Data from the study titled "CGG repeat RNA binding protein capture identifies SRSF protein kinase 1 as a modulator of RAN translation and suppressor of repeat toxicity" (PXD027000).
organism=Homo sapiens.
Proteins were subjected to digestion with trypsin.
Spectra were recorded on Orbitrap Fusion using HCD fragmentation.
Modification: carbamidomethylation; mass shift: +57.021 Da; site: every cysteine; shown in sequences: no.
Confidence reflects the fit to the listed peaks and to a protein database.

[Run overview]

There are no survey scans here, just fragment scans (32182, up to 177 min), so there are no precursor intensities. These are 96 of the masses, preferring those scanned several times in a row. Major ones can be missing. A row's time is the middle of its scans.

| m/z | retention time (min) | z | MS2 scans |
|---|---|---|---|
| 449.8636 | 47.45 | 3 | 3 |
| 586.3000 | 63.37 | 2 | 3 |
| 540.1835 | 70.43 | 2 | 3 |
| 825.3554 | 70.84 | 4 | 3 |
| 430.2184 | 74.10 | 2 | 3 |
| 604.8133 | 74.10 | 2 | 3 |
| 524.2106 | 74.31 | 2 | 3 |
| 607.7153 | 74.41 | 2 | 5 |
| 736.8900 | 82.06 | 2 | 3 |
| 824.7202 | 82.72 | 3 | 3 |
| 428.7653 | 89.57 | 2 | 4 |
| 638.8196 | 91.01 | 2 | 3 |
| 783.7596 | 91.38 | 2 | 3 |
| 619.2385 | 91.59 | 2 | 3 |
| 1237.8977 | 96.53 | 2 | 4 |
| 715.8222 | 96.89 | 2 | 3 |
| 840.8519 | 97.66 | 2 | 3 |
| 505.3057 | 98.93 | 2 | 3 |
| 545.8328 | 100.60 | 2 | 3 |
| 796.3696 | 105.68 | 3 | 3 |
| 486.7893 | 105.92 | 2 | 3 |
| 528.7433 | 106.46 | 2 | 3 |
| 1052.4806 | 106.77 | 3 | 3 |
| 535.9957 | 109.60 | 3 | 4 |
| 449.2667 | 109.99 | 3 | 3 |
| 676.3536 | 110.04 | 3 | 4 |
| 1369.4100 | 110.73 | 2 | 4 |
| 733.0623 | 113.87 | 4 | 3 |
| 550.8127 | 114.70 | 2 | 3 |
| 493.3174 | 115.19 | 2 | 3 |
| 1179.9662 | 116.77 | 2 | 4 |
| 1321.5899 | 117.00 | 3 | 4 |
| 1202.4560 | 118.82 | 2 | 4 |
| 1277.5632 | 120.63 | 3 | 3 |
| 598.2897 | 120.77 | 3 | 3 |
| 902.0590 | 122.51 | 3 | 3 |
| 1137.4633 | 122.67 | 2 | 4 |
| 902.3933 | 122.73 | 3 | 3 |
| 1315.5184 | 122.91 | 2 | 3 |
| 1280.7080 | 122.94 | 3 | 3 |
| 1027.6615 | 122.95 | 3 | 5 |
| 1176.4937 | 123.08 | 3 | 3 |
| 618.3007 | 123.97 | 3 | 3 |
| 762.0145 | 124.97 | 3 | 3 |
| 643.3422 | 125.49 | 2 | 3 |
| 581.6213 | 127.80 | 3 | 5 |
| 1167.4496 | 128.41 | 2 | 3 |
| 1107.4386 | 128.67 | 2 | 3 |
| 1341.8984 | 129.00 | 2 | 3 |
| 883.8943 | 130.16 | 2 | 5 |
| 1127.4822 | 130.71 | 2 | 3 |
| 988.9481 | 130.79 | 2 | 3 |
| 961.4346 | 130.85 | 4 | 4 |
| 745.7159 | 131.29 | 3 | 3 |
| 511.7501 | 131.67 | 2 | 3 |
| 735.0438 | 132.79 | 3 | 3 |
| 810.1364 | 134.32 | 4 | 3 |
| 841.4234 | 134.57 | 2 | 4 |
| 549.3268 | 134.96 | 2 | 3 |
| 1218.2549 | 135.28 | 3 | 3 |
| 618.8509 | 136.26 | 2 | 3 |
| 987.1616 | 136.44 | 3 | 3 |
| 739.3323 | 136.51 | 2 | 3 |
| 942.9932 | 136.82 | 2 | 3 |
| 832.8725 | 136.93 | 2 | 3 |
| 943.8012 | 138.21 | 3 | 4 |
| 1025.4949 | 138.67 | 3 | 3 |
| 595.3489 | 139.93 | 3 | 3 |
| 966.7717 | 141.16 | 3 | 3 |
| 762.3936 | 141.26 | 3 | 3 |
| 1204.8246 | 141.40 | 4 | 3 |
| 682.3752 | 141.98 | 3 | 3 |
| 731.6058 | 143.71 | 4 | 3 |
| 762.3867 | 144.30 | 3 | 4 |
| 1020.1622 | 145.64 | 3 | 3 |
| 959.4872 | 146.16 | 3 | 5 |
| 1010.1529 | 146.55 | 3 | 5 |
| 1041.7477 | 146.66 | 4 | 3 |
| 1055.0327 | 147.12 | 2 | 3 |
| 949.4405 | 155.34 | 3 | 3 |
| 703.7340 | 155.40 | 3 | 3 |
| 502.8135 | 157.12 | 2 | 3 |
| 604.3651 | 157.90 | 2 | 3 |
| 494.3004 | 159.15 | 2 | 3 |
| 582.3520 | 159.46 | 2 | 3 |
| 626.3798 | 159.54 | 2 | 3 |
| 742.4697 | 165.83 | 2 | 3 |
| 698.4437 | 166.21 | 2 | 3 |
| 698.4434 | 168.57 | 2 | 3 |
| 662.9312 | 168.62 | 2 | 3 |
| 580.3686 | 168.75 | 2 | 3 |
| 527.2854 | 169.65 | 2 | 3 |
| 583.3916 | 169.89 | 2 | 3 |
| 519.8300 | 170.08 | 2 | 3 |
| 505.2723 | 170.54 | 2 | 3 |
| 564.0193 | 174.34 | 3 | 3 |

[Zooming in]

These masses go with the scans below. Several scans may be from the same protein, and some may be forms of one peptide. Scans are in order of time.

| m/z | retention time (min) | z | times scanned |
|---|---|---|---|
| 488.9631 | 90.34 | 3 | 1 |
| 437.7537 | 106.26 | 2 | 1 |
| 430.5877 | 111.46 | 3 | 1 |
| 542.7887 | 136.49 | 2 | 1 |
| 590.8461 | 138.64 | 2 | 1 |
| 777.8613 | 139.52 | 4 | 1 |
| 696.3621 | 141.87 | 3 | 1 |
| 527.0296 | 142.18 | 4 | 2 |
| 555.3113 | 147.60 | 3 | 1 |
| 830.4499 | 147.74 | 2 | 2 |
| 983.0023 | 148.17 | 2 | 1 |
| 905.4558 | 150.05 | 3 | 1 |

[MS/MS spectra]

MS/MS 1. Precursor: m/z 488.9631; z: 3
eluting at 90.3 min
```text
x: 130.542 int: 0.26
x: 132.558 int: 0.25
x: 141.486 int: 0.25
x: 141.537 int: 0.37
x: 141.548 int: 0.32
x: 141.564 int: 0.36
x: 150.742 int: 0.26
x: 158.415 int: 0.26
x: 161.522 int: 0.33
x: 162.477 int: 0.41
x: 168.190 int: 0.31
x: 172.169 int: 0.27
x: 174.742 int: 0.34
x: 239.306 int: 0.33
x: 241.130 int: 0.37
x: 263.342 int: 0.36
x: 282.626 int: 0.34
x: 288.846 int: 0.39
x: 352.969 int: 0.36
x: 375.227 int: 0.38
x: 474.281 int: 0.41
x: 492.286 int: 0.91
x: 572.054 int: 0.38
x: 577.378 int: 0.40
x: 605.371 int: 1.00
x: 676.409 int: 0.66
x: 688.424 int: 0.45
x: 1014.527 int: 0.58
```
Top hit: R(+6)LESIATTLVSHK(+4) 80%
From: Rabankyrin-5 (ANKFY1, Q9P2R3), if the peptide is right
Marked peaks: y3+ = 375.227; b4-H2O+ = 474.281; b4+ = 492.286; a5+ = 577.378; b5+ = 605.371; b6+ = 676.409; y6+ = 688.424

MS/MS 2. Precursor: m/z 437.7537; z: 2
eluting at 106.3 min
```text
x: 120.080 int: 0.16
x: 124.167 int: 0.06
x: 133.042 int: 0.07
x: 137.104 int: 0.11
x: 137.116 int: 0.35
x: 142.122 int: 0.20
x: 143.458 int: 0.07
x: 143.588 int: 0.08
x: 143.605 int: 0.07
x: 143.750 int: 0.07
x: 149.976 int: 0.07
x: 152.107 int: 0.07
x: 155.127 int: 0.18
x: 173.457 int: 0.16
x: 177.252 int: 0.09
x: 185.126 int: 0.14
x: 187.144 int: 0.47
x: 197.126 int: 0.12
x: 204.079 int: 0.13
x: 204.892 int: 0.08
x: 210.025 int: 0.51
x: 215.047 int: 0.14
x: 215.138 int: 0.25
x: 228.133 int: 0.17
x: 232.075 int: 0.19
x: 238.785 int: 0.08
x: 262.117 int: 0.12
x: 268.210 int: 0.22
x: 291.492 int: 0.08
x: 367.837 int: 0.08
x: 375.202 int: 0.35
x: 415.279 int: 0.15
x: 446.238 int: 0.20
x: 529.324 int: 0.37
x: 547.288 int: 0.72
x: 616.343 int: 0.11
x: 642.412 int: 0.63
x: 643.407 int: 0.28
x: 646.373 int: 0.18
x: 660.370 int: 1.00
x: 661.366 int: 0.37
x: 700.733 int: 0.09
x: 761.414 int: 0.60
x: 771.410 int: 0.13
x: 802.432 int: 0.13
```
Top hit: LTLTFNR(+10) 99%
From: ATP synthase F(1) complex subunit gamma, mitochondrial (ATP5F1C, P36542)
Marked peaks: immonium F = 120.080; y1+ = 185.126; a2+ = 187.144; b2-H2O+ = 197.126; b2+ = 215.138; y3+ = 446.238; y4+ = 547.288; y5+ = 660.370; y6+ = 761.414

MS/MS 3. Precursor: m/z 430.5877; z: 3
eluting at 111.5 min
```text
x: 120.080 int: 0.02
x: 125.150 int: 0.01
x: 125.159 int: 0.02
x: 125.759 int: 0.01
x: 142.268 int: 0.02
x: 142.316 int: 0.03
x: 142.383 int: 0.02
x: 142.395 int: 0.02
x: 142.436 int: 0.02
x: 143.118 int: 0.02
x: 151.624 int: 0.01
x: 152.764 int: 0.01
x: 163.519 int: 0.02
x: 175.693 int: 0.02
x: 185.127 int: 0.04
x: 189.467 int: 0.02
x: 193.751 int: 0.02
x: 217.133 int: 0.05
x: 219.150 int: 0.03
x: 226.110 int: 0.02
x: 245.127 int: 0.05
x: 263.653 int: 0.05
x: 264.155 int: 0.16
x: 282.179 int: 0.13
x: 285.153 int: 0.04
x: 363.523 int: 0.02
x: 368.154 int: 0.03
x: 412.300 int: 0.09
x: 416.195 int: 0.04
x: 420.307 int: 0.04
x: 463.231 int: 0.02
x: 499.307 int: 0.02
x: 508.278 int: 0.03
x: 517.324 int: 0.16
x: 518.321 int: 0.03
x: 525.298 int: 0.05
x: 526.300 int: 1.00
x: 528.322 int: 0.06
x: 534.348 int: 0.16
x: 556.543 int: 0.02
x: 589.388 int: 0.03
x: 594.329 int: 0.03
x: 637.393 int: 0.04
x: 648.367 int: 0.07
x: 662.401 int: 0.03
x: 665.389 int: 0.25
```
Top hit: K(+8)LAVNMVPFPR(+10) 99%
From: Tubulin beta chain (TUBB, P07437) (or a close relative)
Marked peaks: immonium F = 120.080; y1+ = 185.127; int PF-CO = 217.133; int PF = 245.127; y4++ = 263.653; y2+ = 282.179; int AVN = 285.153; int AVNM = 416.195; b4+ = 420.307; b5-NH3+ = 517.324; y4+ = 526.300; b5+ = 534.348; a6+ = 637.393; b6-NH3+ = 648.367; b6+ = 665.389

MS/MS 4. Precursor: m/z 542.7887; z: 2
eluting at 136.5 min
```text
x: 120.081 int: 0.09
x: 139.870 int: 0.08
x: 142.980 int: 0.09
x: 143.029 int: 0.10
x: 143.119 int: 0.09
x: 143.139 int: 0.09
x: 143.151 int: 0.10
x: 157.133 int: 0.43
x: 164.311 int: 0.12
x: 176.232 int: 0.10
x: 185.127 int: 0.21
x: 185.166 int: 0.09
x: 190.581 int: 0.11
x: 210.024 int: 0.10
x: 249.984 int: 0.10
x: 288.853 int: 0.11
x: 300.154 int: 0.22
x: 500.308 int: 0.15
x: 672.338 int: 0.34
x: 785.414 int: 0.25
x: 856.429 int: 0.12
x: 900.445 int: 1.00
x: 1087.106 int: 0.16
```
Top hit: ALDLENIMR(+10) 98%
From: E3 ubiquitin-protein ligase RNF138 (RNF138, Q8WVD3)
Marked peaks: a2+ = 157.133; b2+ = 185.127; b3+ = 300.154; y5+ = 672.338; y6+ = 785.414; b8+ = 900.445

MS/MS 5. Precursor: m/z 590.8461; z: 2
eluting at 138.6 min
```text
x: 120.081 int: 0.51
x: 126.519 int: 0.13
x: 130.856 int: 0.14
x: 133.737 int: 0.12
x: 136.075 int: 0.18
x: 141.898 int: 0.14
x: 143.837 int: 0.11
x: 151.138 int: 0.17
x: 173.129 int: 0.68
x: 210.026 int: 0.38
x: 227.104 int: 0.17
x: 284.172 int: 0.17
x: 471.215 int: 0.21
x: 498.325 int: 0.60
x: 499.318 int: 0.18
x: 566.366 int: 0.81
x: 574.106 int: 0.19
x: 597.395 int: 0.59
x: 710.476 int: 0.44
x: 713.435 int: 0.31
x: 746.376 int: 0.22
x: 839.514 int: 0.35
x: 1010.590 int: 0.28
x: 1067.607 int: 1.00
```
Top hit: LGGNEIVSFLK(+4) 99%
From: Dolichol-phosphate mannosyltransferase subunit 1 (DPM1, O60762)
Marked peaks: immonium F = 120.081; y1+ = 151.138; b5+ = 471.215; y4+ = 498.325; y5+ = 597.395; y6+ = 710.476; y7+ = 839.514; y9+ = 1010.590; y10+ = 1067.607

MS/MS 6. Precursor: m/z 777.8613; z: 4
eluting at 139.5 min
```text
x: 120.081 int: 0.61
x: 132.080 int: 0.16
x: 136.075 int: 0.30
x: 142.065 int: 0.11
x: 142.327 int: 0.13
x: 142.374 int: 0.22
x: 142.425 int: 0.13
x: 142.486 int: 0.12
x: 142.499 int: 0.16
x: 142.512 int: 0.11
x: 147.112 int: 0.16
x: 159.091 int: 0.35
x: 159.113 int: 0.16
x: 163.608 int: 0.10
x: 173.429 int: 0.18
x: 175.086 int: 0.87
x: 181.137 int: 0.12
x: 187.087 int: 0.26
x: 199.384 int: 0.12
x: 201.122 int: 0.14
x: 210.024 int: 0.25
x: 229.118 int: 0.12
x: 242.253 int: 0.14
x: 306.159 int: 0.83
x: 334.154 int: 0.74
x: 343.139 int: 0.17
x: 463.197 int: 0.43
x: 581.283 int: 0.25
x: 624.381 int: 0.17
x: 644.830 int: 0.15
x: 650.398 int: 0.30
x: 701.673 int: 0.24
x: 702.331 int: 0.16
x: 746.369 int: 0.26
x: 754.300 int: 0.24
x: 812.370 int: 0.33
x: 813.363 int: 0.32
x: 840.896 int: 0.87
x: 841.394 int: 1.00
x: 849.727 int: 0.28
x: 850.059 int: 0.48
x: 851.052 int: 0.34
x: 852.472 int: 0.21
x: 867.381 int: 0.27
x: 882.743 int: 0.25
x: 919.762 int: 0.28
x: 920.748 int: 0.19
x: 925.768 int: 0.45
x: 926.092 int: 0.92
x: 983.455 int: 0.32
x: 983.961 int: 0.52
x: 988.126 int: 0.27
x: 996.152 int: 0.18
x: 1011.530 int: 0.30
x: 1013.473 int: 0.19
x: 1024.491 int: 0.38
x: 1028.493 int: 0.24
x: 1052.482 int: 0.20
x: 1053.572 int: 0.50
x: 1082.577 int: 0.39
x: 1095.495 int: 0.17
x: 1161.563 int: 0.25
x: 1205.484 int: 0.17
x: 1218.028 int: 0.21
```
Top hit: FWEVISDEHGIDPTGTYHGDSDLQLDR(+6) 90%
From: Tubulin beta chain (TUBB, P07437)
Marked peaks: immonium F = 120.081; immonium Y = 136.075; immonium W = 159.091; y1+ = 181.137; a2+ = 306.159; b2+ = 334.154; b3+ = 463.197; y10++ = 581.283; y5+ = 650.398; y19+++ = 701.673; y15++ = 840.896; y15++ iso1 = 841.394; y23+++ = 849.727; y23+++ iso1 = 850.059; y24+++ = 882.743; y25+++ = 925.768; y18++ = 983.455; y18++ iso1 = 983.961; y9+ = 1024.491; y10+ = 1161.563

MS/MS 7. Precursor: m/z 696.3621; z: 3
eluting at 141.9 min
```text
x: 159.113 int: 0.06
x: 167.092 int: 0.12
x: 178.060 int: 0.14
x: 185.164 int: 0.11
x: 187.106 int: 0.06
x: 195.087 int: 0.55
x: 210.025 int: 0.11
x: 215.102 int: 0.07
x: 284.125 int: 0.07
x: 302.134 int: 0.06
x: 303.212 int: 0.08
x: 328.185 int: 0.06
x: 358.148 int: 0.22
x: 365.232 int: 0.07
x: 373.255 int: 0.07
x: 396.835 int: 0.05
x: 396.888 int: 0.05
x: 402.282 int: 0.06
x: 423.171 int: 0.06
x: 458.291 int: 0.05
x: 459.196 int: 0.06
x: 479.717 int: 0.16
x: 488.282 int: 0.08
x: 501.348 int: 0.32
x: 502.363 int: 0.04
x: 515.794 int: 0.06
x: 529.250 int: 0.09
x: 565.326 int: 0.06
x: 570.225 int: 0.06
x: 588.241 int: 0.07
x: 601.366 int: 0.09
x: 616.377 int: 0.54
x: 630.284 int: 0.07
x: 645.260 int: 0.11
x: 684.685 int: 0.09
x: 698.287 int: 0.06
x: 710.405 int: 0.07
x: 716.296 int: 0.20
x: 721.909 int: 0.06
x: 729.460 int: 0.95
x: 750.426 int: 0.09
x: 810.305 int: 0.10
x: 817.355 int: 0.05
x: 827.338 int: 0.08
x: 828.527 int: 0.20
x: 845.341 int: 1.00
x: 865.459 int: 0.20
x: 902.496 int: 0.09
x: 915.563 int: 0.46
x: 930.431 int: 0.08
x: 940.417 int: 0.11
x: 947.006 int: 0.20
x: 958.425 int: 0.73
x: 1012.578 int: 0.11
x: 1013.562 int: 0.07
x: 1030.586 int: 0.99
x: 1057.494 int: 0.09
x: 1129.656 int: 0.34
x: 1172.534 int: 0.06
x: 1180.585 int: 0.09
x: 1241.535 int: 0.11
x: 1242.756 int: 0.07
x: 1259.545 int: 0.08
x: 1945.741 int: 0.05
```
Top hit: GHYTEGAELVDSVLDVVRK 99%
From: Tubulin beta chain (TUBB, P07437) (or a close relative)
Marked peaks: int SV-CO = 159.113; a2+ = 167.092; int SV = 187.106; b2+ = 195.087; int VD = 215.102; int VDS-H2O = 284.125; int VDS = 302.134; y2+ = 303.212; int LVD = 328.185; b3+ = 358.148; y6++ = 365.232; y3+ = 402.282; b8++ = 423.171; y8++ = 458.291; b4+ = 459.196; b9++ = 479.717; y4+ = 501.348; y9++ = 515.794; b10++ = 529.250; y10++ = 565.326; b5-H2O+ = 570.225; b5+ = 588.241; y5+ = 616.377; b12++ = 630.284; b6+ = 645.260; b7-H2O+ = 698.287; b7+ = 716.296; y13++ = 721.909; y6+ = 729.460; y14++ = 750.426; b8-H2O+ = 827.338; y7+ = 828.527; b8+ = 845.341; y16++ = 865.459; y8+ = 915.563; a9+ = 930.431; b9-H2O+ = 940.417; y17++ = 947.006; b9+ = 958.425; y9-H2O+ = 1012.578; y9-NH3+ = 1013.562; y9+ = 1030.586; b10+ = 1057.494; y10+ = 1129.656; b11+ = 1172.534; b12-H2O+ = 1241.535; y11+ = 1242.756; b12+ = 1259.545

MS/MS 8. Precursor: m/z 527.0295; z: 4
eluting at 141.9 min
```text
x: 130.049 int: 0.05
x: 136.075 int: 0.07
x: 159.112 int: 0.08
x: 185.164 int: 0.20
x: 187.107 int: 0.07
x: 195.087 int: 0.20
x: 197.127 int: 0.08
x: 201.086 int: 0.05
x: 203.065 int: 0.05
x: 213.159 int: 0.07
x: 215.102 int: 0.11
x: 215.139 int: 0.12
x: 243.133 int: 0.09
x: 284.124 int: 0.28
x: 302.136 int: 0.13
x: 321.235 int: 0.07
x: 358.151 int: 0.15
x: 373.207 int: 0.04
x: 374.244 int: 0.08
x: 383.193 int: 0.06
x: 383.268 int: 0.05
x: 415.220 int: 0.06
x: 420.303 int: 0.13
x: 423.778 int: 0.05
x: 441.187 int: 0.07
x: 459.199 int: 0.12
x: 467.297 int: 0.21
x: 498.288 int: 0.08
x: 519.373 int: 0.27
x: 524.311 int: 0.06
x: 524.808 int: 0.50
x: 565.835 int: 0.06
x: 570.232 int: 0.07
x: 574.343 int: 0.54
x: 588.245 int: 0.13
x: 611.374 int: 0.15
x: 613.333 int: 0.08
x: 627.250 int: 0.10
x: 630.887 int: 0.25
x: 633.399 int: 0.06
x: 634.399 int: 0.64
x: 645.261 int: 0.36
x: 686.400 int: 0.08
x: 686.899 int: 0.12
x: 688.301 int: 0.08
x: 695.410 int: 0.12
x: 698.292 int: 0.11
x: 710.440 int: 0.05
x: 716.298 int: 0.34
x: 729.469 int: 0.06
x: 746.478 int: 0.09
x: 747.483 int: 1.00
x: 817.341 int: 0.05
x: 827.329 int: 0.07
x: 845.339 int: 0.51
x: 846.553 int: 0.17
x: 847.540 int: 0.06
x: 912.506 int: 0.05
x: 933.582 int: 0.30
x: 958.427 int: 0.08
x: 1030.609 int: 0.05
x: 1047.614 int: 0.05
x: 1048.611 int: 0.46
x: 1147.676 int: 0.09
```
Against scan 7, the neutral mass is about 18.02 Da heavier. The peaks in common include that scan's b2+, b3+, b4+, b5+, b6+, b7+, b8+ and b9+. Shifted by that mass: that scan's y2+ to 321.235, y3+ to 420.303, y4+ to 519.373, y5+ to 634.399, y6+ to 747.483.
Top hit: GHYTEGAELVDSVLDVVR(+10)K(+8) 99%
From: Tubulin beta chain (TUBB, P07437) (or a close relative)
Marked peaks: immonium Y = 136.075; int SV-CO = 159.112; int LV-CO = 185.164; int SV = 187.107; b2+ = 195.087; int AE = 201.086; int DS = 203.065; int LV = 213.159; int VD = 215.102; int EL-CO = 215.139; int EL = 243.133; int VDS-H2O = 284.124; int VDS = 302.136; y2+ = 321.235; b3+ = 358.151; y6++ = 374.244; int LVDS = 415.220; y3+ = 420.303; y7++ = 423.778; b4-H2O+ = 441.187; b4+ = 459.199; y8++ = 467.297; y4+ = 519.373; y9++ = 524.808; y10-NH3++ = 565.835; b5-H2O+ = 570.232; y10++ = 574.343; b5+ = 588.245; b6-H2O+ = 627.250; y11++ = 630.887; y5+ = 634.399; b6+ = 645.261; y12-H2O++ = 686.400; y12-NH3++ = 686.899; a7+ = 688.301; y12++ = 695.410; b7-H2O+ = 698.292; b7+ = 716.298; y6-H2O+ = 729.469; y6+ = 747.483; a8+ = 817.341; b8-H2O+ = 827.329; b8+ = 845.339; y7+ = 846.553; y8+ = 933.582; b9+ = 958.427; y9-H2O+ = 1030.609; y9+ = 1048.611; y10+ = 1147.676

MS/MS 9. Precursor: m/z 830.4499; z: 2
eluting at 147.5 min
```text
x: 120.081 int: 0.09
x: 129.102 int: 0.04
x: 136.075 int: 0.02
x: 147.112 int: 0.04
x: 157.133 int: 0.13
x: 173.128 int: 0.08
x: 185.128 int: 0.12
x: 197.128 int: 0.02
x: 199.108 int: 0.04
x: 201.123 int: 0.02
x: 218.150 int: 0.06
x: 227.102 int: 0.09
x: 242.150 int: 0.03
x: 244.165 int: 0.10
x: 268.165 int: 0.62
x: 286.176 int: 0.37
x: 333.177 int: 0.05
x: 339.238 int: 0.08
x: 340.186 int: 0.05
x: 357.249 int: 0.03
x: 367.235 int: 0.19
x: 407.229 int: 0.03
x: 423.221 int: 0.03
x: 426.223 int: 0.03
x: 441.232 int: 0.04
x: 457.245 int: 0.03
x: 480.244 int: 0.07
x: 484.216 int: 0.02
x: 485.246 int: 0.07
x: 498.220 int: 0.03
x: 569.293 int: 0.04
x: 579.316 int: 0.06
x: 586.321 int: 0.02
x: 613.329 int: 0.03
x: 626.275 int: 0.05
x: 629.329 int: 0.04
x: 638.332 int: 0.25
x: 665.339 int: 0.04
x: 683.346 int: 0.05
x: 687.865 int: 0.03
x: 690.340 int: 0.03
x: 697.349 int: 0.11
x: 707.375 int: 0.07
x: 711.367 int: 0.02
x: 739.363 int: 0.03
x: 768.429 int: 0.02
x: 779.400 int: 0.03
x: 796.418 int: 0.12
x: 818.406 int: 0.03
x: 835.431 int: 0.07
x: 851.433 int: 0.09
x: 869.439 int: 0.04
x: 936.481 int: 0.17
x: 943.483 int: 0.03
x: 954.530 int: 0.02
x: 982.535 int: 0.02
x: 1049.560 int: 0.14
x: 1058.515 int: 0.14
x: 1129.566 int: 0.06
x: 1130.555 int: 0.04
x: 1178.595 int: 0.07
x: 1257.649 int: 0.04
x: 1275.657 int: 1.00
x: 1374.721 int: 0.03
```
Top hit: ALTVPELTQQVFDAK 99%
From: Tubulin beta chain (TUBB, P07437)
Marked peaks: immonium F = 120.081; y1-H2O+ = 129.102; y1+ = 147.112; a2+ = 157.133; b2+ = 185.128; int VP = 197.128; int PE-CO = 199.108; y2-NH3+ = 201.123; y2+ = 218.150; int PE = 227.102; b3-H2O+ = 268.165; b3+ = 286.176; y3+ = 333.177; int PEL = 340.186; b4-H2O+ = 367.235; int PELT = 441.232; y4+ = 480.244; int PELTQ = 569.293; y5+ = 579.316; y11-H2O++ = 629.329; y11++ = 638.332; y12++ = 687.865; y6-NH3+ = 690.340; int PELTQQ = 697.349; y6+ = 707.375; y7-NH3+ = 818.406; y7+ = 835.431; y8+ = 936.481; y9+ = 1049.560; y10+ = 1178.595; y11-H2O+ = 1257.649; y11+ = 1275.657; y12+ = 1374.721

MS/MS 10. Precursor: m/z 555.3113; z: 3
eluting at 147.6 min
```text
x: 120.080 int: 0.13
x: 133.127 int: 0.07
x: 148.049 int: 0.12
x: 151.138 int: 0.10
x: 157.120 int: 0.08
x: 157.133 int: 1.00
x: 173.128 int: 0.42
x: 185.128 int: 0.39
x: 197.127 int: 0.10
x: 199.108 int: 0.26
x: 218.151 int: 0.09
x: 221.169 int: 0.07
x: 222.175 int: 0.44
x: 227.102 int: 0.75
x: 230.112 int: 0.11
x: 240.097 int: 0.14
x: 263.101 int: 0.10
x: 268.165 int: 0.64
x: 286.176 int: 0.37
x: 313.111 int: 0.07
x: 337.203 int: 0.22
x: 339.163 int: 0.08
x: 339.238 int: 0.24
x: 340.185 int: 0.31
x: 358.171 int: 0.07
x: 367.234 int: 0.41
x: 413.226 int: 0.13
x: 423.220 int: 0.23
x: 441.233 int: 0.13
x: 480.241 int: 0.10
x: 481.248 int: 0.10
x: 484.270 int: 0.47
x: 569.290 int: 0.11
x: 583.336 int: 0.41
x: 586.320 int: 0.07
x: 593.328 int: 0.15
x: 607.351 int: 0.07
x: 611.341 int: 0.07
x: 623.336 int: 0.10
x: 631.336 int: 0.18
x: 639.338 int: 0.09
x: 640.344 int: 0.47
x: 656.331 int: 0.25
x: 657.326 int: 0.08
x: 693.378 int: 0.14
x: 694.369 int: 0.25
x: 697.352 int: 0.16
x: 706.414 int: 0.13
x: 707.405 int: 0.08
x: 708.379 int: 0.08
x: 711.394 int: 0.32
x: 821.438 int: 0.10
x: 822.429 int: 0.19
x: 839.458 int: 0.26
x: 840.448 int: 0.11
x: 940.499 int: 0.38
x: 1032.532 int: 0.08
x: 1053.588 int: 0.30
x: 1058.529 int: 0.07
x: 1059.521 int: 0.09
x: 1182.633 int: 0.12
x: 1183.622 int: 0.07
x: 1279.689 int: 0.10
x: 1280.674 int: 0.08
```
Against scan 9, this peptide measures about 4.03 Da heavier. The peaks in common include that scan's b2+ and b3+. Shifted by that mass: scan 9's y1+ to 151.138, y2+ to 222.175, y3+ to 337.203, y4+ to 484.270, y5+ to 583.336.
Top hit: ALTVPELTQQVFDAK(+4) 99%
From: Tubulin beta chain (TUBB, P07437)
Marked peaks: immonium F = 120.080; y1-H2O+ = 133.127; y1+ = 151.138; a2+ = 157.133; b2+ = 185.128; int VP = 197.127; int PE-CO = 199.108; y2+ = 222.175; int PE = 227.102; int TQ = 230.112; int FD = 263.101; b3-H2O+ = 268.165; b3+ = 286.176; y3+ = 337.203; int PEL = 340.185; int TQQ = 358.171; b4-H2O+ = 367.234; int PELT = 441.233; y4+ = 484.270; int PELTQ = 569.290; y5+ = 583.336; b6-H2O+ = 593.328; b6+ = 611.341; y11-H2O++ = 631.336; y11++ = 640.344; y6-H2O+ = 693.378; y6-NH3+ = 694.369; int PELTQQ = 697.352; b7-H2O+ = 706.414; y6+ = 711.394; y7-H2O+ = 821.438; y7-NH3+ = 822.429; y7+ = 839.458; y8+ = 940.499; y9+ = 1053.588; y10+ = 1182.633; y11+ = 1279.689

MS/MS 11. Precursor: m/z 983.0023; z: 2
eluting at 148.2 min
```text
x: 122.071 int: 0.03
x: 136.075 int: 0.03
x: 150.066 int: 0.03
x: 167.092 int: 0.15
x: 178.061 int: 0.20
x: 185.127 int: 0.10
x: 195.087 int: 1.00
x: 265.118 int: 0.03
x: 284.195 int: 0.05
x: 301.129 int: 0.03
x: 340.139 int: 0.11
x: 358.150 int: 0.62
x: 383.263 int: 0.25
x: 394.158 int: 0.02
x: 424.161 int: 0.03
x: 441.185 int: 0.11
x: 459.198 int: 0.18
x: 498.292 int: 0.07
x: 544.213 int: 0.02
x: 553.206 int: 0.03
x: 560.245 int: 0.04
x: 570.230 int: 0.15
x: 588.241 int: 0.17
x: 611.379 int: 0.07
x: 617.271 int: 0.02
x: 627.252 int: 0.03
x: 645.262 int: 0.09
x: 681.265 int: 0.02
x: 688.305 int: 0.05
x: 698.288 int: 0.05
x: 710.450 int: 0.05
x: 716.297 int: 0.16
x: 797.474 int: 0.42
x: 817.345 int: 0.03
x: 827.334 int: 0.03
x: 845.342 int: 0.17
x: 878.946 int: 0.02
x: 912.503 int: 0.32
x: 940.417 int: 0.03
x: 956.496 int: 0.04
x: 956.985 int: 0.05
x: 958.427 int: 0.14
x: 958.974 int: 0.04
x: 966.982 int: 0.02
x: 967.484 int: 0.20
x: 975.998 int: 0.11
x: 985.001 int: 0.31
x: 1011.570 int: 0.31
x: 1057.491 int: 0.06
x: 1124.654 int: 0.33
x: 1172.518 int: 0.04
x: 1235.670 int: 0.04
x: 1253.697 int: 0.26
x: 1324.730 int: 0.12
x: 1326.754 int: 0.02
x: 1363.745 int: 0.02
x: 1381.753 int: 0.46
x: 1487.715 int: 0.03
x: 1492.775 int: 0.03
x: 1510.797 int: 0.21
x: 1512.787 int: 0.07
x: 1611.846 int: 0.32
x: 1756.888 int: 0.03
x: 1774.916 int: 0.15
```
Compared with scan 7, this peptide measures about 122.07 Da lighter. Recurring here: that scan's b4+, b5+, b6+, b7+, b8+, b9+, b10+ and b11+.
Top hit: GHYTEGAELVDSVLDVVR(+6) 99%
From: Tubulin beta chain (TUBB, P07437) (or a close relative)
Marked peaks: immonium Y = 136.075; a2+ = 167.092; b2+ = 195.087; b3-H2O+ = 340.139; b3+ = 358.150; int YTE = 394.158; b4-H2O+ = 441.185; b4+ = 459.198; a5+ = 560.245; b5-H2O+ = 570.230; b5+ = 588.241; a6+ = 617.271; b6-H2O+ = 627.252; b6+ = 645.262; a7+ = 688.305; b7-H2O+ = 698.288; b7+ = 716.297; a8+ = 817.345; b8-H2O+ = 827.334; b8+ = 845.342; b9-H2O+ = 940.417; b9+ = 958.427; b10+ = 1057.491; b11+ = 1172.518

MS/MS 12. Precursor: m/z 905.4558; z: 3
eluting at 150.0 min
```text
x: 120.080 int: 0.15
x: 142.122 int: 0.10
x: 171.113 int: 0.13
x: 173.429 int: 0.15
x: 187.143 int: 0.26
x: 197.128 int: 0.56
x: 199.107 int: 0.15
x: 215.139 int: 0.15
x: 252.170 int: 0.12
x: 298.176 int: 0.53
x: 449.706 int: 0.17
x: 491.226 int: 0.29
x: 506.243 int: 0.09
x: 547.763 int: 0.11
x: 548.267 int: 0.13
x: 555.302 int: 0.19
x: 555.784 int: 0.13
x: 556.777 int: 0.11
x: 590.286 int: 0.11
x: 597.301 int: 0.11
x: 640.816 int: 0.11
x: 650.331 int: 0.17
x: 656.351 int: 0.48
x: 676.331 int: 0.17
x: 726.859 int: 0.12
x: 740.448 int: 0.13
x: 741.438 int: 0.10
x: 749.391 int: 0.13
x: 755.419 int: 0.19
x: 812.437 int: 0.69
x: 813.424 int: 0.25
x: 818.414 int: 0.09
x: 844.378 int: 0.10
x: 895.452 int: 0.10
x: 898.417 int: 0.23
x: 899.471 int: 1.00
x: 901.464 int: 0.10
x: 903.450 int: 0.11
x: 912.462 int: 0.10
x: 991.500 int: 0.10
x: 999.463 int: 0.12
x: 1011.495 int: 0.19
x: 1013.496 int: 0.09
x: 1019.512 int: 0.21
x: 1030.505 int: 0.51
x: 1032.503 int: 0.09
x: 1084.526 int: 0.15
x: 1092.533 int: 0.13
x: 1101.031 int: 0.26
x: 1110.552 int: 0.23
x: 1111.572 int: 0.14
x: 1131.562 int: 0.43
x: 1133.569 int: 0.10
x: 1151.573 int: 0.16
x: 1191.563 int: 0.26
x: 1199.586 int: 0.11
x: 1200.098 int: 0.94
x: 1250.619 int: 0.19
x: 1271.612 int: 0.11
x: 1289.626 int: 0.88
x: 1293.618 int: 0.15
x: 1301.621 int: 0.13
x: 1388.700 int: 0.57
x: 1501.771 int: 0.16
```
Top hit: LTTPTYGDLNHLVSATMSGVTTCLR(+6) 99%
From: Tubulin beta chain (TUBB, P07437) (or a close relative)
Marked peaks: int TP-CO = 171.113; a2+ = 187.143; b2-H2O+ = 197.128; int TP = 199.107; b2+ = 215.139; b3-H2O+ = 298.176; y4+ = 555.302; y5+ = 656.351; y6+ = 755.419; y7+ = 812.437; y8+ = 899.471; y9-NH3+ = 1013.496; y19++ = 1019.512; y9+ = 1030.505; y20-NH3++ = 1092.533; y10+ = 1131.562; y21++ = 1151.573; y22++ = 1200.098; y23++ = 1250.619; y12-H2O+ = 1271.612; y12+ = 1289.626; y13+ = 1388.700; y14+ = 1501.771

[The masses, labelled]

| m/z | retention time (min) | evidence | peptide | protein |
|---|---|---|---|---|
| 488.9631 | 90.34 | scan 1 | R(+6)LESIATTLVSHK(+4) (uncertain) | ANKFY1, if the peptide is right |
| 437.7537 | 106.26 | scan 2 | LTLTFNR(+10) | ATP5F1C |
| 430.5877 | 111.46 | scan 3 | K(+8)LAVNMVPFPR(+10) | TUBB (or a close relative) |
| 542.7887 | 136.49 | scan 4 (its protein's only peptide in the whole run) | ALDLENIMR(+10) | RNF138 (rests on one peptide) |
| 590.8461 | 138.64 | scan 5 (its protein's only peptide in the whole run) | LGGNEIVSFLK(+4) | DPM1 (rests on one peptide) |
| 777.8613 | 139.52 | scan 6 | FWEVISDEHGIDPTGTYHGDSDLQLDR(+6) | TUBB |
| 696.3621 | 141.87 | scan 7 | GHYTEGAELVDSVLDVVRK | TUBB (or a close relative) |
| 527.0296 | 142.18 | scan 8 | GHYTEGAELVDSVLDVVR(+10)K(+8) | TUBB (or a close relative) |
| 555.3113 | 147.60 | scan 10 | ALTVPELTQQVFDAK(+4) | TUBB |
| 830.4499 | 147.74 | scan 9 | ALTVPELTQQVFDAK | TUBB |
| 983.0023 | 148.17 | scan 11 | GHYTEGAELVDSVLDVVR(+6) | TUBB (or a close relative) |
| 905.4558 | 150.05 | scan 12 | LTTPTYGDLNHLVSATMSGVTTCLR(+6) | TUBB (or a close relative) |

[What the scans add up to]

- Scans 3, 6, 7, 8, 9, 10, 11 and 12: 6 peptides of Tubulin beta chain (TUBB, P07437). These scans cover residues 20-46, 104-122, 217-241, 252-262 and 283-297 of its 444 residues. 4 of the peptides could also come from a close relative.